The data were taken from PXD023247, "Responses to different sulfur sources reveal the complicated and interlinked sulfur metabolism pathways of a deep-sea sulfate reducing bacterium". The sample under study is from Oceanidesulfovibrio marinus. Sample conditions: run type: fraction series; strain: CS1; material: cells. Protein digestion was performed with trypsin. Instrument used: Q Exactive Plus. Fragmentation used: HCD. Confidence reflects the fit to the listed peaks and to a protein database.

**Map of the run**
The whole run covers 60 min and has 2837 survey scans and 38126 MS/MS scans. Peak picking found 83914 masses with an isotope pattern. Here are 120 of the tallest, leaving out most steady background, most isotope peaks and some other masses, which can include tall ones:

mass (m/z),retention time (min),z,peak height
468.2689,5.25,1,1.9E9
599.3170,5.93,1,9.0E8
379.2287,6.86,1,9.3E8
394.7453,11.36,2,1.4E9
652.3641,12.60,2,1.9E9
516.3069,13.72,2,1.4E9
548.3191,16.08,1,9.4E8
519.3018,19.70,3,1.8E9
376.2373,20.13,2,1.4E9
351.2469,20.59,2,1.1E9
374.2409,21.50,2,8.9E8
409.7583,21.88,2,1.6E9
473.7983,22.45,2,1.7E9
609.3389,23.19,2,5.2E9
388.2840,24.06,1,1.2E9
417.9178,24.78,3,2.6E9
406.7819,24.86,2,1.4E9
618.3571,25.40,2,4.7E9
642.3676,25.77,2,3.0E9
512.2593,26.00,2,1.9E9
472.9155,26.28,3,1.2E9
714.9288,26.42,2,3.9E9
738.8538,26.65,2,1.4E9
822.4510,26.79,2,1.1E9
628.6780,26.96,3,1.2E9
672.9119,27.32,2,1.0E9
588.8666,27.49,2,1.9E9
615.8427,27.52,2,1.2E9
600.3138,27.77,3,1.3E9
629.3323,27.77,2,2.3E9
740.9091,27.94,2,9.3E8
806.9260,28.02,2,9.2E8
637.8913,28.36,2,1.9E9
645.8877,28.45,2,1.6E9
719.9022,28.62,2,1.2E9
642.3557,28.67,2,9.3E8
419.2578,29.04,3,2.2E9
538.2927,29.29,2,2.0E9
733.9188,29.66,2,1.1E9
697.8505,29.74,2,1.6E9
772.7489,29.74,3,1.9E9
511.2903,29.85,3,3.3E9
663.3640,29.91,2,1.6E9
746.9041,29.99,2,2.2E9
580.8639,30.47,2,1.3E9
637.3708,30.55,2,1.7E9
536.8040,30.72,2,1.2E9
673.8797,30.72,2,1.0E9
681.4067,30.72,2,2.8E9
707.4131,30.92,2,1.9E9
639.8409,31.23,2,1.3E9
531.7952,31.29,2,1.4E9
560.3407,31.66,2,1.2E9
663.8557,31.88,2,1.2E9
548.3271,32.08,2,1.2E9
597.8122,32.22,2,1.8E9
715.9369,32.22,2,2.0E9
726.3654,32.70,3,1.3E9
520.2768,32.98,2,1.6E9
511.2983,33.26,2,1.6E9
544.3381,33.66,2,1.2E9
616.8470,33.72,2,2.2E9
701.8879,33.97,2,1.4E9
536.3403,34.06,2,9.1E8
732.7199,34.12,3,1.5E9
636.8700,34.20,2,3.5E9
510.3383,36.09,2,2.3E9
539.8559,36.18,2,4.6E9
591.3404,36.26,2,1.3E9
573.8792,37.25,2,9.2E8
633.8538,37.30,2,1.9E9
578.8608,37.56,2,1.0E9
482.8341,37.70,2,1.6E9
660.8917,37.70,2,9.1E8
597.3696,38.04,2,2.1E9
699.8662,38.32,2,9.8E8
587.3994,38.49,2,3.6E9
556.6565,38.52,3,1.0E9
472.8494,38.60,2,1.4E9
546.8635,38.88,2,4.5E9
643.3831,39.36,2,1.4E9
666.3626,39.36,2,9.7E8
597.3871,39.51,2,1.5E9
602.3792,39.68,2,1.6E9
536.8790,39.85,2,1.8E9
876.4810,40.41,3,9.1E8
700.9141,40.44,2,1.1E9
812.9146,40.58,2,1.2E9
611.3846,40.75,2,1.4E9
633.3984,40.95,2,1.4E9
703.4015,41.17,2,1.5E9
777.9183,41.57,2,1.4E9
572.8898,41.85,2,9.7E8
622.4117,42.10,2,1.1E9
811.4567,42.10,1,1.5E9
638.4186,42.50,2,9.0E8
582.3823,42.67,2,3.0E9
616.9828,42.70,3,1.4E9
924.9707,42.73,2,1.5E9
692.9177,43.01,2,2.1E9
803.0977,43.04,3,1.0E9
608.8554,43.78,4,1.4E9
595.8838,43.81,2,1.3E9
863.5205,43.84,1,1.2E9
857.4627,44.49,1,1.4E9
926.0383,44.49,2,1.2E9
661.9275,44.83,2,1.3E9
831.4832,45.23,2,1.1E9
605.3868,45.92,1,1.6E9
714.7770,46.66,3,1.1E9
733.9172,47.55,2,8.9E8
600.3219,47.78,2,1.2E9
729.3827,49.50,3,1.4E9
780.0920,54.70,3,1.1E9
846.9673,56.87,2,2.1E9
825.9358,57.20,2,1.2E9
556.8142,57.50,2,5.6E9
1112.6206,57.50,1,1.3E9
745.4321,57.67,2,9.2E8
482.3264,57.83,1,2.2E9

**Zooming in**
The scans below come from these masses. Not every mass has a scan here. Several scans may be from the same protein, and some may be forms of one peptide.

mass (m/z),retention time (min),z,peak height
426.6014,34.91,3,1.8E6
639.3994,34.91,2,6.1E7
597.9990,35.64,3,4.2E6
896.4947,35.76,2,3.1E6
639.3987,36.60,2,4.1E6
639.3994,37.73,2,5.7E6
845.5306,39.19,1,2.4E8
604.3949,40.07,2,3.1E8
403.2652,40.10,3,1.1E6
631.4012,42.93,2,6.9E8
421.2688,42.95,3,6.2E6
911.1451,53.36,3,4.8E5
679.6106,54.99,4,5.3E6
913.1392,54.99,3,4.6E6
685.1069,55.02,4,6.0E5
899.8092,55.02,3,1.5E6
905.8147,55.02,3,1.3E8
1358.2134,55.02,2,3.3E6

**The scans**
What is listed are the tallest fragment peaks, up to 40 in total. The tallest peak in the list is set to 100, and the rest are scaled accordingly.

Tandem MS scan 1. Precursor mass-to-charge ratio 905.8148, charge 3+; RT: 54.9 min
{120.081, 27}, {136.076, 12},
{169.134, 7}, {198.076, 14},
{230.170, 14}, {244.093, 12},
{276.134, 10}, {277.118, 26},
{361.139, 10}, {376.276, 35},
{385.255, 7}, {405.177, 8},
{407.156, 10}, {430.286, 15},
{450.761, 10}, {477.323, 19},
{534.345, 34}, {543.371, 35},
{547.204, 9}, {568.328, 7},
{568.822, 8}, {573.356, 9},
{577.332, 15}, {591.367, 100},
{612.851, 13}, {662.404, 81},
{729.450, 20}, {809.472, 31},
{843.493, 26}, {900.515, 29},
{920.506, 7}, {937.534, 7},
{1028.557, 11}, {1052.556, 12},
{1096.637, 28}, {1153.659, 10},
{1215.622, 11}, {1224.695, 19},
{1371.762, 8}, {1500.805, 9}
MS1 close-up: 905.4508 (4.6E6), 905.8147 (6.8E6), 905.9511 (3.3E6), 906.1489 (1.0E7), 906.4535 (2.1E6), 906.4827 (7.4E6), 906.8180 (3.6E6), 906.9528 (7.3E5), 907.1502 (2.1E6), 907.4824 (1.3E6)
Annotation:
  376.276 y1+
  477.323 y2+
  534.345 y3+
  591.367 y4+
  662.404 y5+
  809.472 y6+
  937.534 y7+
  1052.556 y8+
  1215.622 y9+
  430.286 b2+
  543.371 b3+
  729.450 b4+
  843.493 b5+
  900.515 b6+
  1096.637 b8+
  1153.659 b9+
  1224.695 b10+
  1371.762 b11+
  1500.805 b12+
  573.356 y4-H2O+
  920.506 y7-NH3+
  244.093 int(DQ)
  276.134 int(QF)
  277.118 int(FE)
  405.177 int(GAFE)
  407.156 int(YDQ)
  120.081 imm. F
  136.076 imm. Y
  230.170 tag ion
Putative peptide: (+229.16)-TVLWNGPVGAFEYDQFAGGTK(+229.16) [very high, 99%]

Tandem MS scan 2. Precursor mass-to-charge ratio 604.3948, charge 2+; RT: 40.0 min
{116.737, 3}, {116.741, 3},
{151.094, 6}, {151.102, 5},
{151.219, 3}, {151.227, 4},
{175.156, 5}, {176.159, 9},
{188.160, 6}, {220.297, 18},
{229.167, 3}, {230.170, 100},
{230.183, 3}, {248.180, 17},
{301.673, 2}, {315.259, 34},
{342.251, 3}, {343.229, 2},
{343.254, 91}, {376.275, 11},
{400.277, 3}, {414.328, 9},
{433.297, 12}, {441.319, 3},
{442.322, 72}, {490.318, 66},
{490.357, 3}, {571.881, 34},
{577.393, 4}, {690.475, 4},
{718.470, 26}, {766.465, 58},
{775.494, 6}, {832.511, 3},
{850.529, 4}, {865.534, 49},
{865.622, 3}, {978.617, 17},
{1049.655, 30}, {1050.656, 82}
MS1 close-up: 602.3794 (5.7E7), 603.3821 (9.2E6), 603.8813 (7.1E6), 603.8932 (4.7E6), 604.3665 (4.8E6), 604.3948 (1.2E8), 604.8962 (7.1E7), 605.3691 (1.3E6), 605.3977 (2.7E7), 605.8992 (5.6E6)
Annotation:
  376.275 y1+
  433.297 y2+
  490.318 y3+
  766.465 y5+
  865.534 y6+
  343.254 b1+
  442.322 b2+
  718.470 b4+
  775.494 b5+
  832.511 b6+
  315.259 a1+
  414.328 a2+
  577.393 a3+
  690.475 a4+
  230.170 tag ion
Putative peptide: (+229.16)-LVYLGGK(+229.16) [high, 95%]

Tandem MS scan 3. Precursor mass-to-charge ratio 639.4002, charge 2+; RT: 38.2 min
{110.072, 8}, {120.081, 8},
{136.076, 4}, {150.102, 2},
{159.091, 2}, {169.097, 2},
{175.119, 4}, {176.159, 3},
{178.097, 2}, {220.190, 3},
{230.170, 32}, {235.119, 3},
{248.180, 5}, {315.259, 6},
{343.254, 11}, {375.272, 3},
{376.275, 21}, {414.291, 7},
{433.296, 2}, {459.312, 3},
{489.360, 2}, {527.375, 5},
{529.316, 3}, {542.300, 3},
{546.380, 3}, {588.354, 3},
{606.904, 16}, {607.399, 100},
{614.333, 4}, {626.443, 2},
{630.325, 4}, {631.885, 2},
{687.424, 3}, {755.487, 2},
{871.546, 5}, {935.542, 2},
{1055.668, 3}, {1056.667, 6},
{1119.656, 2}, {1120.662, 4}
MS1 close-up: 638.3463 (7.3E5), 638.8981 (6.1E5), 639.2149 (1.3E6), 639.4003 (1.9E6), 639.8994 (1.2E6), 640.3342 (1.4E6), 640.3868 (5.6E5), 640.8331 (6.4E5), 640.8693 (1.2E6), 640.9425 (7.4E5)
Annotation:
  376.275 y1+
  935.542 y6+
  343.254 b1+
  414.291 b2+
  527.375 b3+
  626.443 b4+
  755.487 b5+
  459.312 y2-CH4SO+
  588.354 y3-CH4SO+
  687.424 y4-CH4SO+
  871.546 y6-CH4SO+
  315.259 a1+
  607.399 precursor-CH4SO++
  230.170 tag ion
Putative peptide: (+229.16)-IAIVEM(+15.99)K(+229.16) [very high, 99%]

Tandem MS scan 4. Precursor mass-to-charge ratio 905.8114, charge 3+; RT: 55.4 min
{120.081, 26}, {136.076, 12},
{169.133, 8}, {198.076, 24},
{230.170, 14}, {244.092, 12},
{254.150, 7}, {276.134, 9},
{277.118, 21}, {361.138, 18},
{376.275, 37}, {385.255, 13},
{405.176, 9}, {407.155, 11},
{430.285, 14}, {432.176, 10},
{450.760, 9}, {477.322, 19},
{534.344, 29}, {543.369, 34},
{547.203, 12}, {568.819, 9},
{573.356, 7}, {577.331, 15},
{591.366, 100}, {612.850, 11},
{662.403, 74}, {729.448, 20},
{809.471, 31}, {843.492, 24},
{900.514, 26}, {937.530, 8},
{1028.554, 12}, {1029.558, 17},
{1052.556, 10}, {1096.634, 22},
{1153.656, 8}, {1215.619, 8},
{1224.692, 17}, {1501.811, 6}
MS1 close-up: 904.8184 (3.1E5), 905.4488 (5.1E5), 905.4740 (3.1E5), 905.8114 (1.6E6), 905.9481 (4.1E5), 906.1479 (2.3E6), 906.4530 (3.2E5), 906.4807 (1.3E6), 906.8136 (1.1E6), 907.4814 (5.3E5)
The same precursor as scan 1. The peaks in common include that scan's y2+, y3+, y4+, y5+, y6+, y7+, y8+ and y9+.
Annotation:
  376.275 y1+
  477.322 y2+
  534.344 y3+
  591.366 y4+
  662.403 y5+
  809.471 y6+
  937.530 y7+
  1052.556 y8+
  1215.619 y9+
  430.285 b2+
  543.369 b3+
  729.448 b4+
  843.492 b5+
  900.514 b6+
  1096.634 b8+
  1153.656 b9+
  1224.692 b10+
  573.356 y4-H2O+
  244.092 int(DQ)
  254.150 int(GPV)
  276.134 int(QF)
  277.118 int(FE)
  405.176 int(GAFE)
  407.155 int(YDQ)
  120.081 imm. F
  136.076 imm. Y
  230.170 tag ion
Putative peptide: (+229.16)-TVLWNGPVGAFEYDQFAGGTK(+229.16) [very high, 99%]

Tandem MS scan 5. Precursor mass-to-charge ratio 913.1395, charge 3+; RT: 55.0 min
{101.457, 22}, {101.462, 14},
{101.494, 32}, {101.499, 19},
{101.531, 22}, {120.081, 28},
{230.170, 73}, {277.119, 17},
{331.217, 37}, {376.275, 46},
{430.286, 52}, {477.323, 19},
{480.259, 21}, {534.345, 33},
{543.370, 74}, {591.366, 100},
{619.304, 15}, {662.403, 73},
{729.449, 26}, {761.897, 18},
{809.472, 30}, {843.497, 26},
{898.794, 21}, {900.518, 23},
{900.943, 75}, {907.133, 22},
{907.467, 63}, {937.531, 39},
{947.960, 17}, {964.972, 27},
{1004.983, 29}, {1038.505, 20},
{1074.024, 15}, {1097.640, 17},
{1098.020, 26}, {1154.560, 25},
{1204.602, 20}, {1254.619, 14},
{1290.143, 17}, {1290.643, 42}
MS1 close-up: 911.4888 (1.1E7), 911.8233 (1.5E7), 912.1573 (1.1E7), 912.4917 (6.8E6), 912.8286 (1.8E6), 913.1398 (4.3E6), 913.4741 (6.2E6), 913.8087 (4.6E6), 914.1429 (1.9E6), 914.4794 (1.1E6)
Relative to scan 1, the neutral mass is about 21.97 Da heavier. Shared peaks include that scan's b6+, y1+, y2+, y3+, y4+, y5+, y6+ and y7+.
Annotation:
  376.275 y1+
  477.323 y2+
  534.345 y3+
  591.366 y4+
  662.403 y5+
  809.472 y6+
  937.531 y7+
  947.960 y16++
  1004.983 y17++
  1098.020 y18++
  1154.560 y19++
  331.217 b1+
  430.286 b2+
  543.370 b3+
  729.449 b4+
  843.497 b5+
  900.518 b6+
  907.133 precursor-H2O+++
  907.467 precursor-NH3+++
  120.081 imm. F
  230.170 tag ion
Putative peptide: (+229.16)-TVLWNGPVGAFEYDQFAGGTK(+229.16), carrying a sodium ion in place of a proton (+21.982 Da) at an undetermined site [high, 90%]

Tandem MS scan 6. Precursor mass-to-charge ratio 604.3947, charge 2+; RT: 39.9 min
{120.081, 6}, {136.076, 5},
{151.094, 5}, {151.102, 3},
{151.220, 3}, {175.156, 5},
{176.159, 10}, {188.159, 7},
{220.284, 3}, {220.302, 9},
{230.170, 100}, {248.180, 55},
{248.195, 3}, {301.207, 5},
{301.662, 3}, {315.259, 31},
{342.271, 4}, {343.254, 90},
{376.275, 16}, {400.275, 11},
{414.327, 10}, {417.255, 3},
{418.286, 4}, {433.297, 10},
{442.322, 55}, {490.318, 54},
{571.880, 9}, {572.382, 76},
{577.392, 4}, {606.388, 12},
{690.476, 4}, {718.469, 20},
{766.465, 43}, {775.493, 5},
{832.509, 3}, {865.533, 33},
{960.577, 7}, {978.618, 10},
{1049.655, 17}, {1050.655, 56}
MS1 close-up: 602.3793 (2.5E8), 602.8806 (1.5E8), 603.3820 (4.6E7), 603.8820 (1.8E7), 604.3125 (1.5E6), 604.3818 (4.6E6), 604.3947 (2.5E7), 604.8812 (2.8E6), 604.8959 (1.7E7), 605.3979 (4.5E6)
Same precursor as scan 2 and at about the same time. Recurring here: scan 2's b4+, b5+, b6+, y1+, y2+, y3+, y5+ and y6+.
Annotation:
  376.275 y1+
  433.297 y2+
  490.318 y3+
  766.465 y5+
  865.533 y6+
  343.254 b1+
  442.322 b2+
  718.469 b4+
  775.493 b5+
  832.509 b6+
  315.259 a1+
  414.327 a2+
  577.392 a3+
  690.476 a4+
  136.076 imm. Y
  230.170 tag ion
Putative peptide: (+229.16)-LVYLGGK(+229.16) [high, 95%]

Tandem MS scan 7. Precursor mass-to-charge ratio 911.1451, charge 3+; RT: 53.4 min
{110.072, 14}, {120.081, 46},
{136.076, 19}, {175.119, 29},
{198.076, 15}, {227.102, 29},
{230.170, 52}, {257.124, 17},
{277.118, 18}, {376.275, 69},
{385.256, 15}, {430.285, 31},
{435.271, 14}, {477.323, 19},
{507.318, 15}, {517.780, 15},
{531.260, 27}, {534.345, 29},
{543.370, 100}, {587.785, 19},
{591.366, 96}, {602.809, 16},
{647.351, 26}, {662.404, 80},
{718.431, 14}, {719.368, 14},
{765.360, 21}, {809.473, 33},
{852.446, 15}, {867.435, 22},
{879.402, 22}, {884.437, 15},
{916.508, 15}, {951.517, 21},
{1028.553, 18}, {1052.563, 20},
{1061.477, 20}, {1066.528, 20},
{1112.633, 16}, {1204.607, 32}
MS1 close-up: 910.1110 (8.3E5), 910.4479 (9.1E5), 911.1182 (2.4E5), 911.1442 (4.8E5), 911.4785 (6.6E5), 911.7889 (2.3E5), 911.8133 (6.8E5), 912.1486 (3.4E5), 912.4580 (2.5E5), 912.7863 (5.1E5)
Relative to scan 1, the neutral mass is about 15.99 Da heavier. The peaks in common include that scan's b3+, y1+, y2+, y3+, y4+, y5+, y6+ and y8+. Shifted by that mass: that scan's b6+ to 916.508, b8+ to 1112.633.
Annotation:
  376.275 y1+
  477.323 y2+
  534.345 y3+
  591.366 y4+
  662.404 y5+
  809.473 y6+
  1052.563 y8+
  430.285 b2+
  543.370 b3+
  916.508 b6+
  1112.633 b8+
  517.780 y8-H2O++
  277.118 int(FE)
  120.081 imm. F
  136.076 imm. Y
  230.170 tag ion
Putative peptide: (+229.16)-TVLW(+15.99)NGPVGAFEYDQFAGGTK(+229.16) [moderate, 70%]

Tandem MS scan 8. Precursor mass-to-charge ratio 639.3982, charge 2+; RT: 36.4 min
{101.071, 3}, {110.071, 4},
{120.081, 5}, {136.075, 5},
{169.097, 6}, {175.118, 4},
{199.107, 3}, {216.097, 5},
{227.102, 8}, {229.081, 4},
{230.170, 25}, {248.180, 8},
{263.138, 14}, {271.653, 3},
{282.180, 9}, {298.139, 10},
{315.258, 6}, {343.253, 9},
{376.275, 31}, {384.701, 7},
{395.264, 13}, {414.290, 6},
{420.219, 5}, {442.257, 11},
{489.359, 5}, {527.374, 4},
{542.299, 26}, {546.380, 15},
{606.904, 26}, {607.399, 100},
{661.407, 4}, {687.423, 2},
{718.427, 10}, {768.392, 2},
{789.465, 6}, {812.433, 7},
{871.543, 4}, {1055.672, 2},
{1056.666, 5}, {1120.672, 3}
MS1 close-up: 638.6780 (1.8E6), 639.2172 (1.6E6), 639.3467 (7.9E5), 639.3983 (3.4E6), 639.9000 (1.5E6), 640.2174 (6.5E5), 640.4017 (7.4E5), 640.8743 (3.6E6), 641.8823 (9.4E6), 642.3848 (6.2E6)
The same precursor as scan 3, but 2 min earlier. The peaks in common include scan 3's b1+, b2+, b3+ and y1+.
Annotation:
  376.275 y1+
  343.253 b1+
  414.290 b2+
  527.374 b3+
  687.423 y4-CH4SO+
  871.543 y6-CH4SO+
  315.258 a1+
  607.399 precursor-CH4SO++
  230.170 tag ion
Putative peptide: (+229.16)-IAIVEM(+15.99)K(+229.16) [high, 90%]

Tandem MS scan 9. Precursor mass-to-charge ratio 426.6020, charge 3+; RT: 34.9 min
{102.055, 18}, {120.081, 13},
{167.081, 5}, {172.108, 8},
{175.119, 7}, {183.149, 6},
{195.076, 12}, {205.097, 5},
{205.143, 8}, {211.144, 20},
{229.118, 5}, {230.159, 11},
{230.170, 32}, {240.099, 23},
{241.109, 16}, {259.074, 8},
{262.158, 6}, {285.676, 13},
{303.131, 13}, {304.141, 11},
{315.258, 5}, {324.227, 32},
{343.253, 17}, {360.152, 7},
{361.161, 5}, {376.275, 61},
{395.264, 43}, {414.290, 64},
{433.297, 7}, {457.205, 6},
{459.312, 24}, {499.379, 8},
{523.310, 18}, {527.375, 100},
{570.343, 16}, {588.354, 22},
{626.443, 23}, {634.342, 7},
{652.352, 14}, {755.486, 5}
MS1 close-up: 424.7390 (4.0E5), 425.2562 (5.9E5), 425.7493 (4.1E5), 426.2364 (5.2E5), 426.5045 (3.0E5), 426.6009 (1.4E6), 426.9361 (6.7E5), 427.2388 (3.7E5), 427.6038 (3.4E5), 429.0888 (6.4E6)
The same neutral mass as scan 3, at another charge, but 3 min earlier. Recurring here: that scan's b1+, b2+, b3+, b4+, b5+ and y1+.
Annotation:
  376.275 y1+
  523.310 y2+
  262.158 y2++
  652.352 y3+
  343.253 b1+
  414.290 b2+
  527.375 b3+
  626.443 b4+
  755.486 b5+
  459.312 y2-CH4SO+
  230.159 y2-CH4SO++
  588.354 y3-CH4SO+
  634.342 y3-H2O+
  315.258 a1+
  499.379 a3+
  229.118 int(VE)
  102.055 imm. E
  230.170 tag ion
Putative peptide: (+229.16)-IAIVEM(+15.99)K(+229.16) [very high, 99%]

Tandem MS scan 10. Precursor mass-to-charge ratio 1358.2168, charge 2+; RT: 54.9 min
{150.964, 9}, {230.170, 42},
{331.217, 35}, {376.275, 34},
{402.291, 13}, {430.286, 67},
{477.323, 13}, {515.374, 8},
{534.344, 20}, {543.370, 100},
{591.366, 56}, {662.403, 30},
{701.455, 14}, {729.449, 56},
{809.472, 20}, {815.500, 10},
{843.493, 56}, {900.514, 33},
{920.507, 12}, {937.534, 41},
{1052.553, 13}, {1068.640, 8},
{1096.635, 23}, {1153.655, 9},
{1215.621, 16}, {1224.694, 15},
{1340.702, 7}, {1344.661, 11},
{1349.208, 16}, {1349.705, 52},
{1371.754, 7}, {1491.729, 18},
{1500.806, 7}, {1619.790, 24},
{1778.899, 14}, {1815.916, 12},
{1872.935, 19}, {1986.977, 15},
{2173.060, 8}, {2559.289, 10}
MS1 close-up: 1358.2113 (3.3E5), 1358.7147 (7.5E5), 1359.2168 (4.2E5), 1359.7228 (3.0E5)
Same neutral mass as scan 1, in a different charge state and at about the same time. The peaks in common include that scan's y2+, y3+, y4+, y5+, y6+, y7+, y8+ and y9+.
Annotation:
  376.275 y1+
  477.323 y2+
  534.344 y3+
  591.366 y4+
  662.403 y5+
  809.472 y6+
  937.534 y7+
  1052.553 y8+
  1215.621 y9+
  1344.661 y10+
  1491.729 y11+
  1619.790 y13+
  1815.916 y15+
  1872.935 y16+
  1986.977 y17+
  2173.060 y18+
  331.217 b1+
  430.286 b2+
  543.370 b3+
  729.449 b4+
  843.493 b5+
  900.514 b6+
  1096.635 b8+
  1153.655 b9+
  1224.694 b10+
  1371.754 b11+
  1500.806 b12+
  1778.899 b14+
  920.507 y7-NH3+
  402.291 a2+
  515.374 a3+
  701.455 a4+
  815.500 a5+
  1068.640 a8+
  1349.208 precursor-H2O++
  1349.705 precursor-NH3++
  230.170 tag ion
Putative peptide: (+229.16)-TVLWNGPVGAFEYDQFAGGTK(+229.16) [very high, 99%]

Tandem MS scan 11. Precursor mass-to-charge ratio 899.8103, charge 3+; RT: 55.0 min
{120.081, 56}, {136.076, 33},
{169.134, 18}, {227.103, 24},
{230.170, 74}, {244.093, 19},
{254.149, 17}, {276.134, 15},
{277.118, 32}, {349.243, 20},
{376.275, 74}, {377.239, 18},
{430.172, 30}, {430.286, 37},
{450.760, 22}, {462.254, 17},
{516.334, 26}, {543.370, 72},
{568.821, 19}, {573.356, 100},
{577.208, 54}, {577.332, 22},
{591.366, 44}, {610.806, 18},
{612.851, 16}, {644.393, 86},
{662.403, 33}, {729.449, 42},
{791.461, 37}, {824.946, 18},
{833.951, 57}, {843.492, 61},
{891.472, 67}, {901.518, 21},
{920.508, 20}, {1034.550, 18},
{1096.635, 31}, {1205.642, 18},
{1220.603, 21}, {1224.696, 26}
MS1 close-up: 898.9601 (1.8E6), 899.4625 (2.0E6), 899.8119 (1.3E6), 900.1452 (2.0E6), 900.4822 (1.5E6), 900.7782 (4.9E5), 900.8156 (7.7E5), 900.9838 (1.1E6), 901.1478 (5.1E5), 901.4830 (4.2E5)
Annotation: no ion series assigned
Putative peptide: not identified

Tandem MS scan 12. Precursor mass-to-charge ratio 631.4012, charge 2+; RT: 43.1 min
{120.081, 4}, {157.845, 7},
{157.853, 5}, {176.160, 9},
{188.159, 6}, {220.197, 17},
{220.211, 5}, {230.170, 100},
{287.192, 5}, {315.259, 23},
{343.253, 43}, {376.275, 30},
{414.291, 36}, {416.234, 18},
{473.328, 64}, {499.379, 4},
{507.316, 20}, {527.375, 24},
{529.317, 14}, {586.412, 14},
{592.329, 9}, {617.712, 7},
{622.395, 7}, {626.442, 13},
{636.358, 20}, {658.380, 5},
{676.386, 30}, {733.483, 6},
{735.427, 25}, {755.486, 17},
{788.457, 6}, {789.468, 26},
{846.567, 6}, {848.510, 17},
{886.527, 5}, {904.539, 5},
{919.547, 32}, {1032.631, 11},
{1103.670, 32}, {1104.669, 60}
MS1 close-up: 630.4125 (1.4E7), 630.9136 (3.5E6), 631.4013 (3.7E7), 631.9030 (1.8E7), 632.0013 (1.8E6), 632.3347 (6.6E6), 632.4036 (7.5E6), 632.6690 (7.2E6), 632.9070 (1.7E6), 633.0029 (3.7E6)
Against scan 8, this peptide measures about 15.99 Da lighter. The peaks in common include scan 8's b1+, b2+, b3+ and y1+.
Annotation:
  376.275 y1+
  507.316 y2+
  636.358 y3+
  735.427 y4+
  848.510 y5+
  919.547 y6+
  343.253 b1+
  414.291 b2+
  527.375 b3+
  626.442 b4+
  755.486 b5+
  886.527 b6+
  315.259 a1+
  499.379 a3+
  622.395 precursor-H2O++
  230.170 tag ion
Putative peptide: (+229.16)-IAIVEMK(+229.16) [very high, 99%]

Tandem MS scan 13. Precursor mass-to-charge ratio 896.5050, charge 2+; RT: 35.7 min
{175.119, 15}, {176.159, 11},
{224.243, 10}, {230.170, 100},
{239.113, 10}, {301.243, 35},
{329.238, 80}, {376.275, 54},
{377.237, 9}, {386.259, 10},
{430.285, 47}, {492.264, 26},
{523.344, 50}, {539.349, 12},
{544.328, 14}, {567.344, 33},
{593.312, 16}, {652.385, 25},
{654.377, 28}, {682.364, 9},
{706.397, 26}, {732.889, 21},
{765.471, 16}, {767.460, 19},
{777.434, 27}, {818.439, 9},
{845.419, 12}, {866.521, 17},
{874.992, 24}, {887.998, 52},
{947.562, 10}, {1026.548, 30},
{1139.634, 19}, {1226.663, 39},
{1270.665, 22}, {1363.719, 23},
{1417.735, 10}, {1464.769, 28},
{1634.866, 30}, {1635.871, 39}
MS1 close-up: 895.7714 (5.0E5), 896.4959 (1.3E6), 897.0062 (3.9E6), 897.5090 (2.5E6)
Annotation:
  175.119 y1+
  947.562 y8+
  544.328 b3+
  845.419 b6+
  230.170 tag ion
Putative peptide: AK(+229.16)DEGDIVTAQLFR [very low, 25%]

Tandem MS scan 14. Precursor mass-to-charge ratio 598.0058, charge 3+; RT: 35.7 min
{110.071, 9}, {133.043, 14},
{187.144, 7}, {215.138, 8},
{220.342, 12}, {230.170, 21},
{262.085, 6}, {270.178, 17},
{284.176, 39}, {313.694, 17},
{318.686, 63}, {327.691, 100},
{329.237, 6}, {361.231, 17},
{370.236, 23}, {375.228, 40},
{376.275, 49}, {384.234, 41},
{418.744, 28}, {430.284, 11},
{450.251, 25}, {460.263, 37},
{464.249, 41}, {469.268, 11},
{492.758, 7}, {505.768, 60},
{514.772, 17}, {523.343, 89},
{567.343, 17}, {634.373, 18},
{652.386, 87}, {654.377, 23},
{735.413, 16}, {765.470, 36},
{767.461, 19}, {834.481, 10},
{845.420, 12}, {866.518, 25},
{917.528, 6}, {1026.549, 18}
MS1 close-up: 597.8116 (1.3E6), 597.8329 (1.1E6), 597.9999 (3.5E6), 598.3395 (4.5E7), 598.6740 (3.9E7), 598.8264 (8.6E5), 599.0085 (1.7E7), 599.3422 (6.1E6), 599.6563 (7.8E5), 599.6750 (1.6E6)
Annotation:
  634.373 y5+
  735.413 y6+
  834.481 y7+
  845.420 b6+
  230.170 tag ion
Putative peptide: AK(+229.16)DEGDIVTAQLFR [moderate, 65%]

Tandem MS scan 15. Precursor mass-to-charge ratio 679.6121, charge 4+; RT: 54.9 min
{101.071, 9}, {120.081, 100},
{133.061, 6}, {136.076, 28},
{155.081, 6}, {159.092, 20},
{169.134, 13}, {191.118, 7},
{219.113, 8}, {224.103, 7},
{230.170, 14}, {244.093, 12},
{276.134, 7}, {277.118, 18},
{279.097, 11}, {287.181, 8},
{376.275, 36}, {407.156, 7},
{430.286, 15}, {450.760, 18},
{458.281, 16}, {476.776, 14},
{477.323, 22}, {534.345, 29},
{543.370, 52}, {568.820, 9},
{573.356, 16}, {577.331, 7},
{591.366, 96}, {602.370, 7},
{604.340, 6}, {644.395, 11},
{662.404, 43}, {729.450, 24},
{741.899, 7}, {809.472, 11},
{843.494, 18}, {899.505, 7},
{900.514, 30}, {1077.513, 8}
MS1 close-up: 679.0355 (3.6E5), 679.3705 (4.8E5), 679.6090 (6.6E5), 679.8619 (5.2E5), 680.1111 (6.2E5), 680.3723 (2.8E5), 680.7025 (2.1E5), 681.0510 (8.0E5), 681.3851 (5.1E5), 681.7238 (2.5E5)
Same neutral mass as scan 10, in a different charge state and at about the same time. Shared peaks include that scan's b5+, b6+, y1+, y2+, y3+, y4+, y5+ and y6+.
Annotation:
  376.275 y1+
  477.323 y2+
  534.345 y3+
  591.366 y4+
  662.404 y5+
  809.472 y6+
  430.286 b2+
  543.370 b3+
  729.450 b4+
  843.494 b5+
  900.514 b6+
  573.356 y4-H2O+
  287.181 y4-H2O++
  644.395 y5-H2O+
  155.081 int(GP)
  191.118 int(AF-CO)
  219.113 int(AF)
  244.093 int(DQ)
  276.134 int(QF)
  277.118 int(FE)
  279.097 int(YD)
  407.156 int(YDQ)
  101.071 imm. Q
  120.081 imm. F
  136.076 imm. Y
  159.092 imm. W
  230.170 tag ion
Putative peptide: (+229.16)-TVLWNGPVGAFEYDQFAGGTK(+229.16) [very high, 99%]

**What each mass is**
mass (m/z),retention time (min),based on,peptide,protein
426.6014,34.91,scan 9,(+229.16)-IAIVEM(+15.99)K(+229.16),Bacterioferritin (A0A6P1ZNE3)
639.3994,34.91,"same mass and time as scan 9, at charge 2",(+229.16)-IAIVEM(+15.99)K(+229.16),Bacterioferritin (A0A6P1ZNE3)
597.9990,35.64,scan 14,AK(+229.16)DEGDIVTAQLFR (uncertain),"Bacterioferritin (A0A6P1ZNE3), if the peptide is right"
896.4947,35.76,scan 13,AK(+229.16)DEGDIVTAQLFR (only a guess),"Bacterioferritin (A0A6P1ZNE3), if the peptide is right"
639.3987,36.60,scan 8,(+229.16)-IAIVEM(+15.99)K(+229.16),Bacterioferritin (A0A6P1ZNE3)
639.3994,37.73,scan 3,(+229.16)-IAIVEM(+15.99)K(+229.16),Bacterioferritin (A0A6P1ZNE3)
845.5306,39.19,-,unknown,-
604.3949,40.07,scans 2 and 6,(+229.16)-LVYLGGK(+229.16),Bacterioferritin (A0A6P1ZNE3)
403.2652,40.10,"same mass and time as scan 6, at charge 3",(+229.16)-LVYLGGK(+229.16),Bacterioferritin (A0A6P1ZNE3)
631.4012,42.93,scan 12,(+229.16)-IAIVEMK(+229.16),Bacterioferritin (A0A6P1ZNE3)
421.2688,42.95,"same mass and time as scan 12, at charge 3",(+229.16)-IAIVEMK(+229.16),Bacterioferritin (A0A6P1ZNE3)
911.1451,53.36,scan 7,(+229.16)-TVLW(+15.99)NGPVGAFEYDQFAGGTK(+229.16) (uncertain),"pgk, if the peptide is right"
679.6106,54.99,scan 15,(+229.16)-TVLWNGPVGAFEYDQFAGGTK(+229.16),pgk
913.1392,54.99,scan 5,(+229.16)-TVLWNGPVGAFEYDQFAGGTK(+229.16) with a sodium ion in place of a proton (+21.982 Da) (unlocalised),pgk
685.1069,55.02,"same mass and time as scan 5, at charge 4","(+229.16)-TVLWNGPVGAFEYDQFAGGTK(+229.16) and a sodium ion in place of a proton (+21.982 Da), position not fixed by the fragments",pgk
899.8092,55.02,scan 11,unknown,-
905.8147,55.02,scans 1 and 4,(+229.16)-TVLWNGPVGAFEYDQFAGGTK(+229.16),pgk
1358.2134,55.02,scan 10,(+229.16)-TVLWNGPVGAFEYDQFAGGTK(+229.16),pgk

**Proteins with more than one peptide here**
- Scans 2, 3, 6, 8, 9 and 12: 2 peptides of Bacterioferritin (DQK91_04480, A0A6P1ZNE3). These scans cover residues 51-57 and 66-72 of its 142 residues. Scans 13 and 14 may belong here too.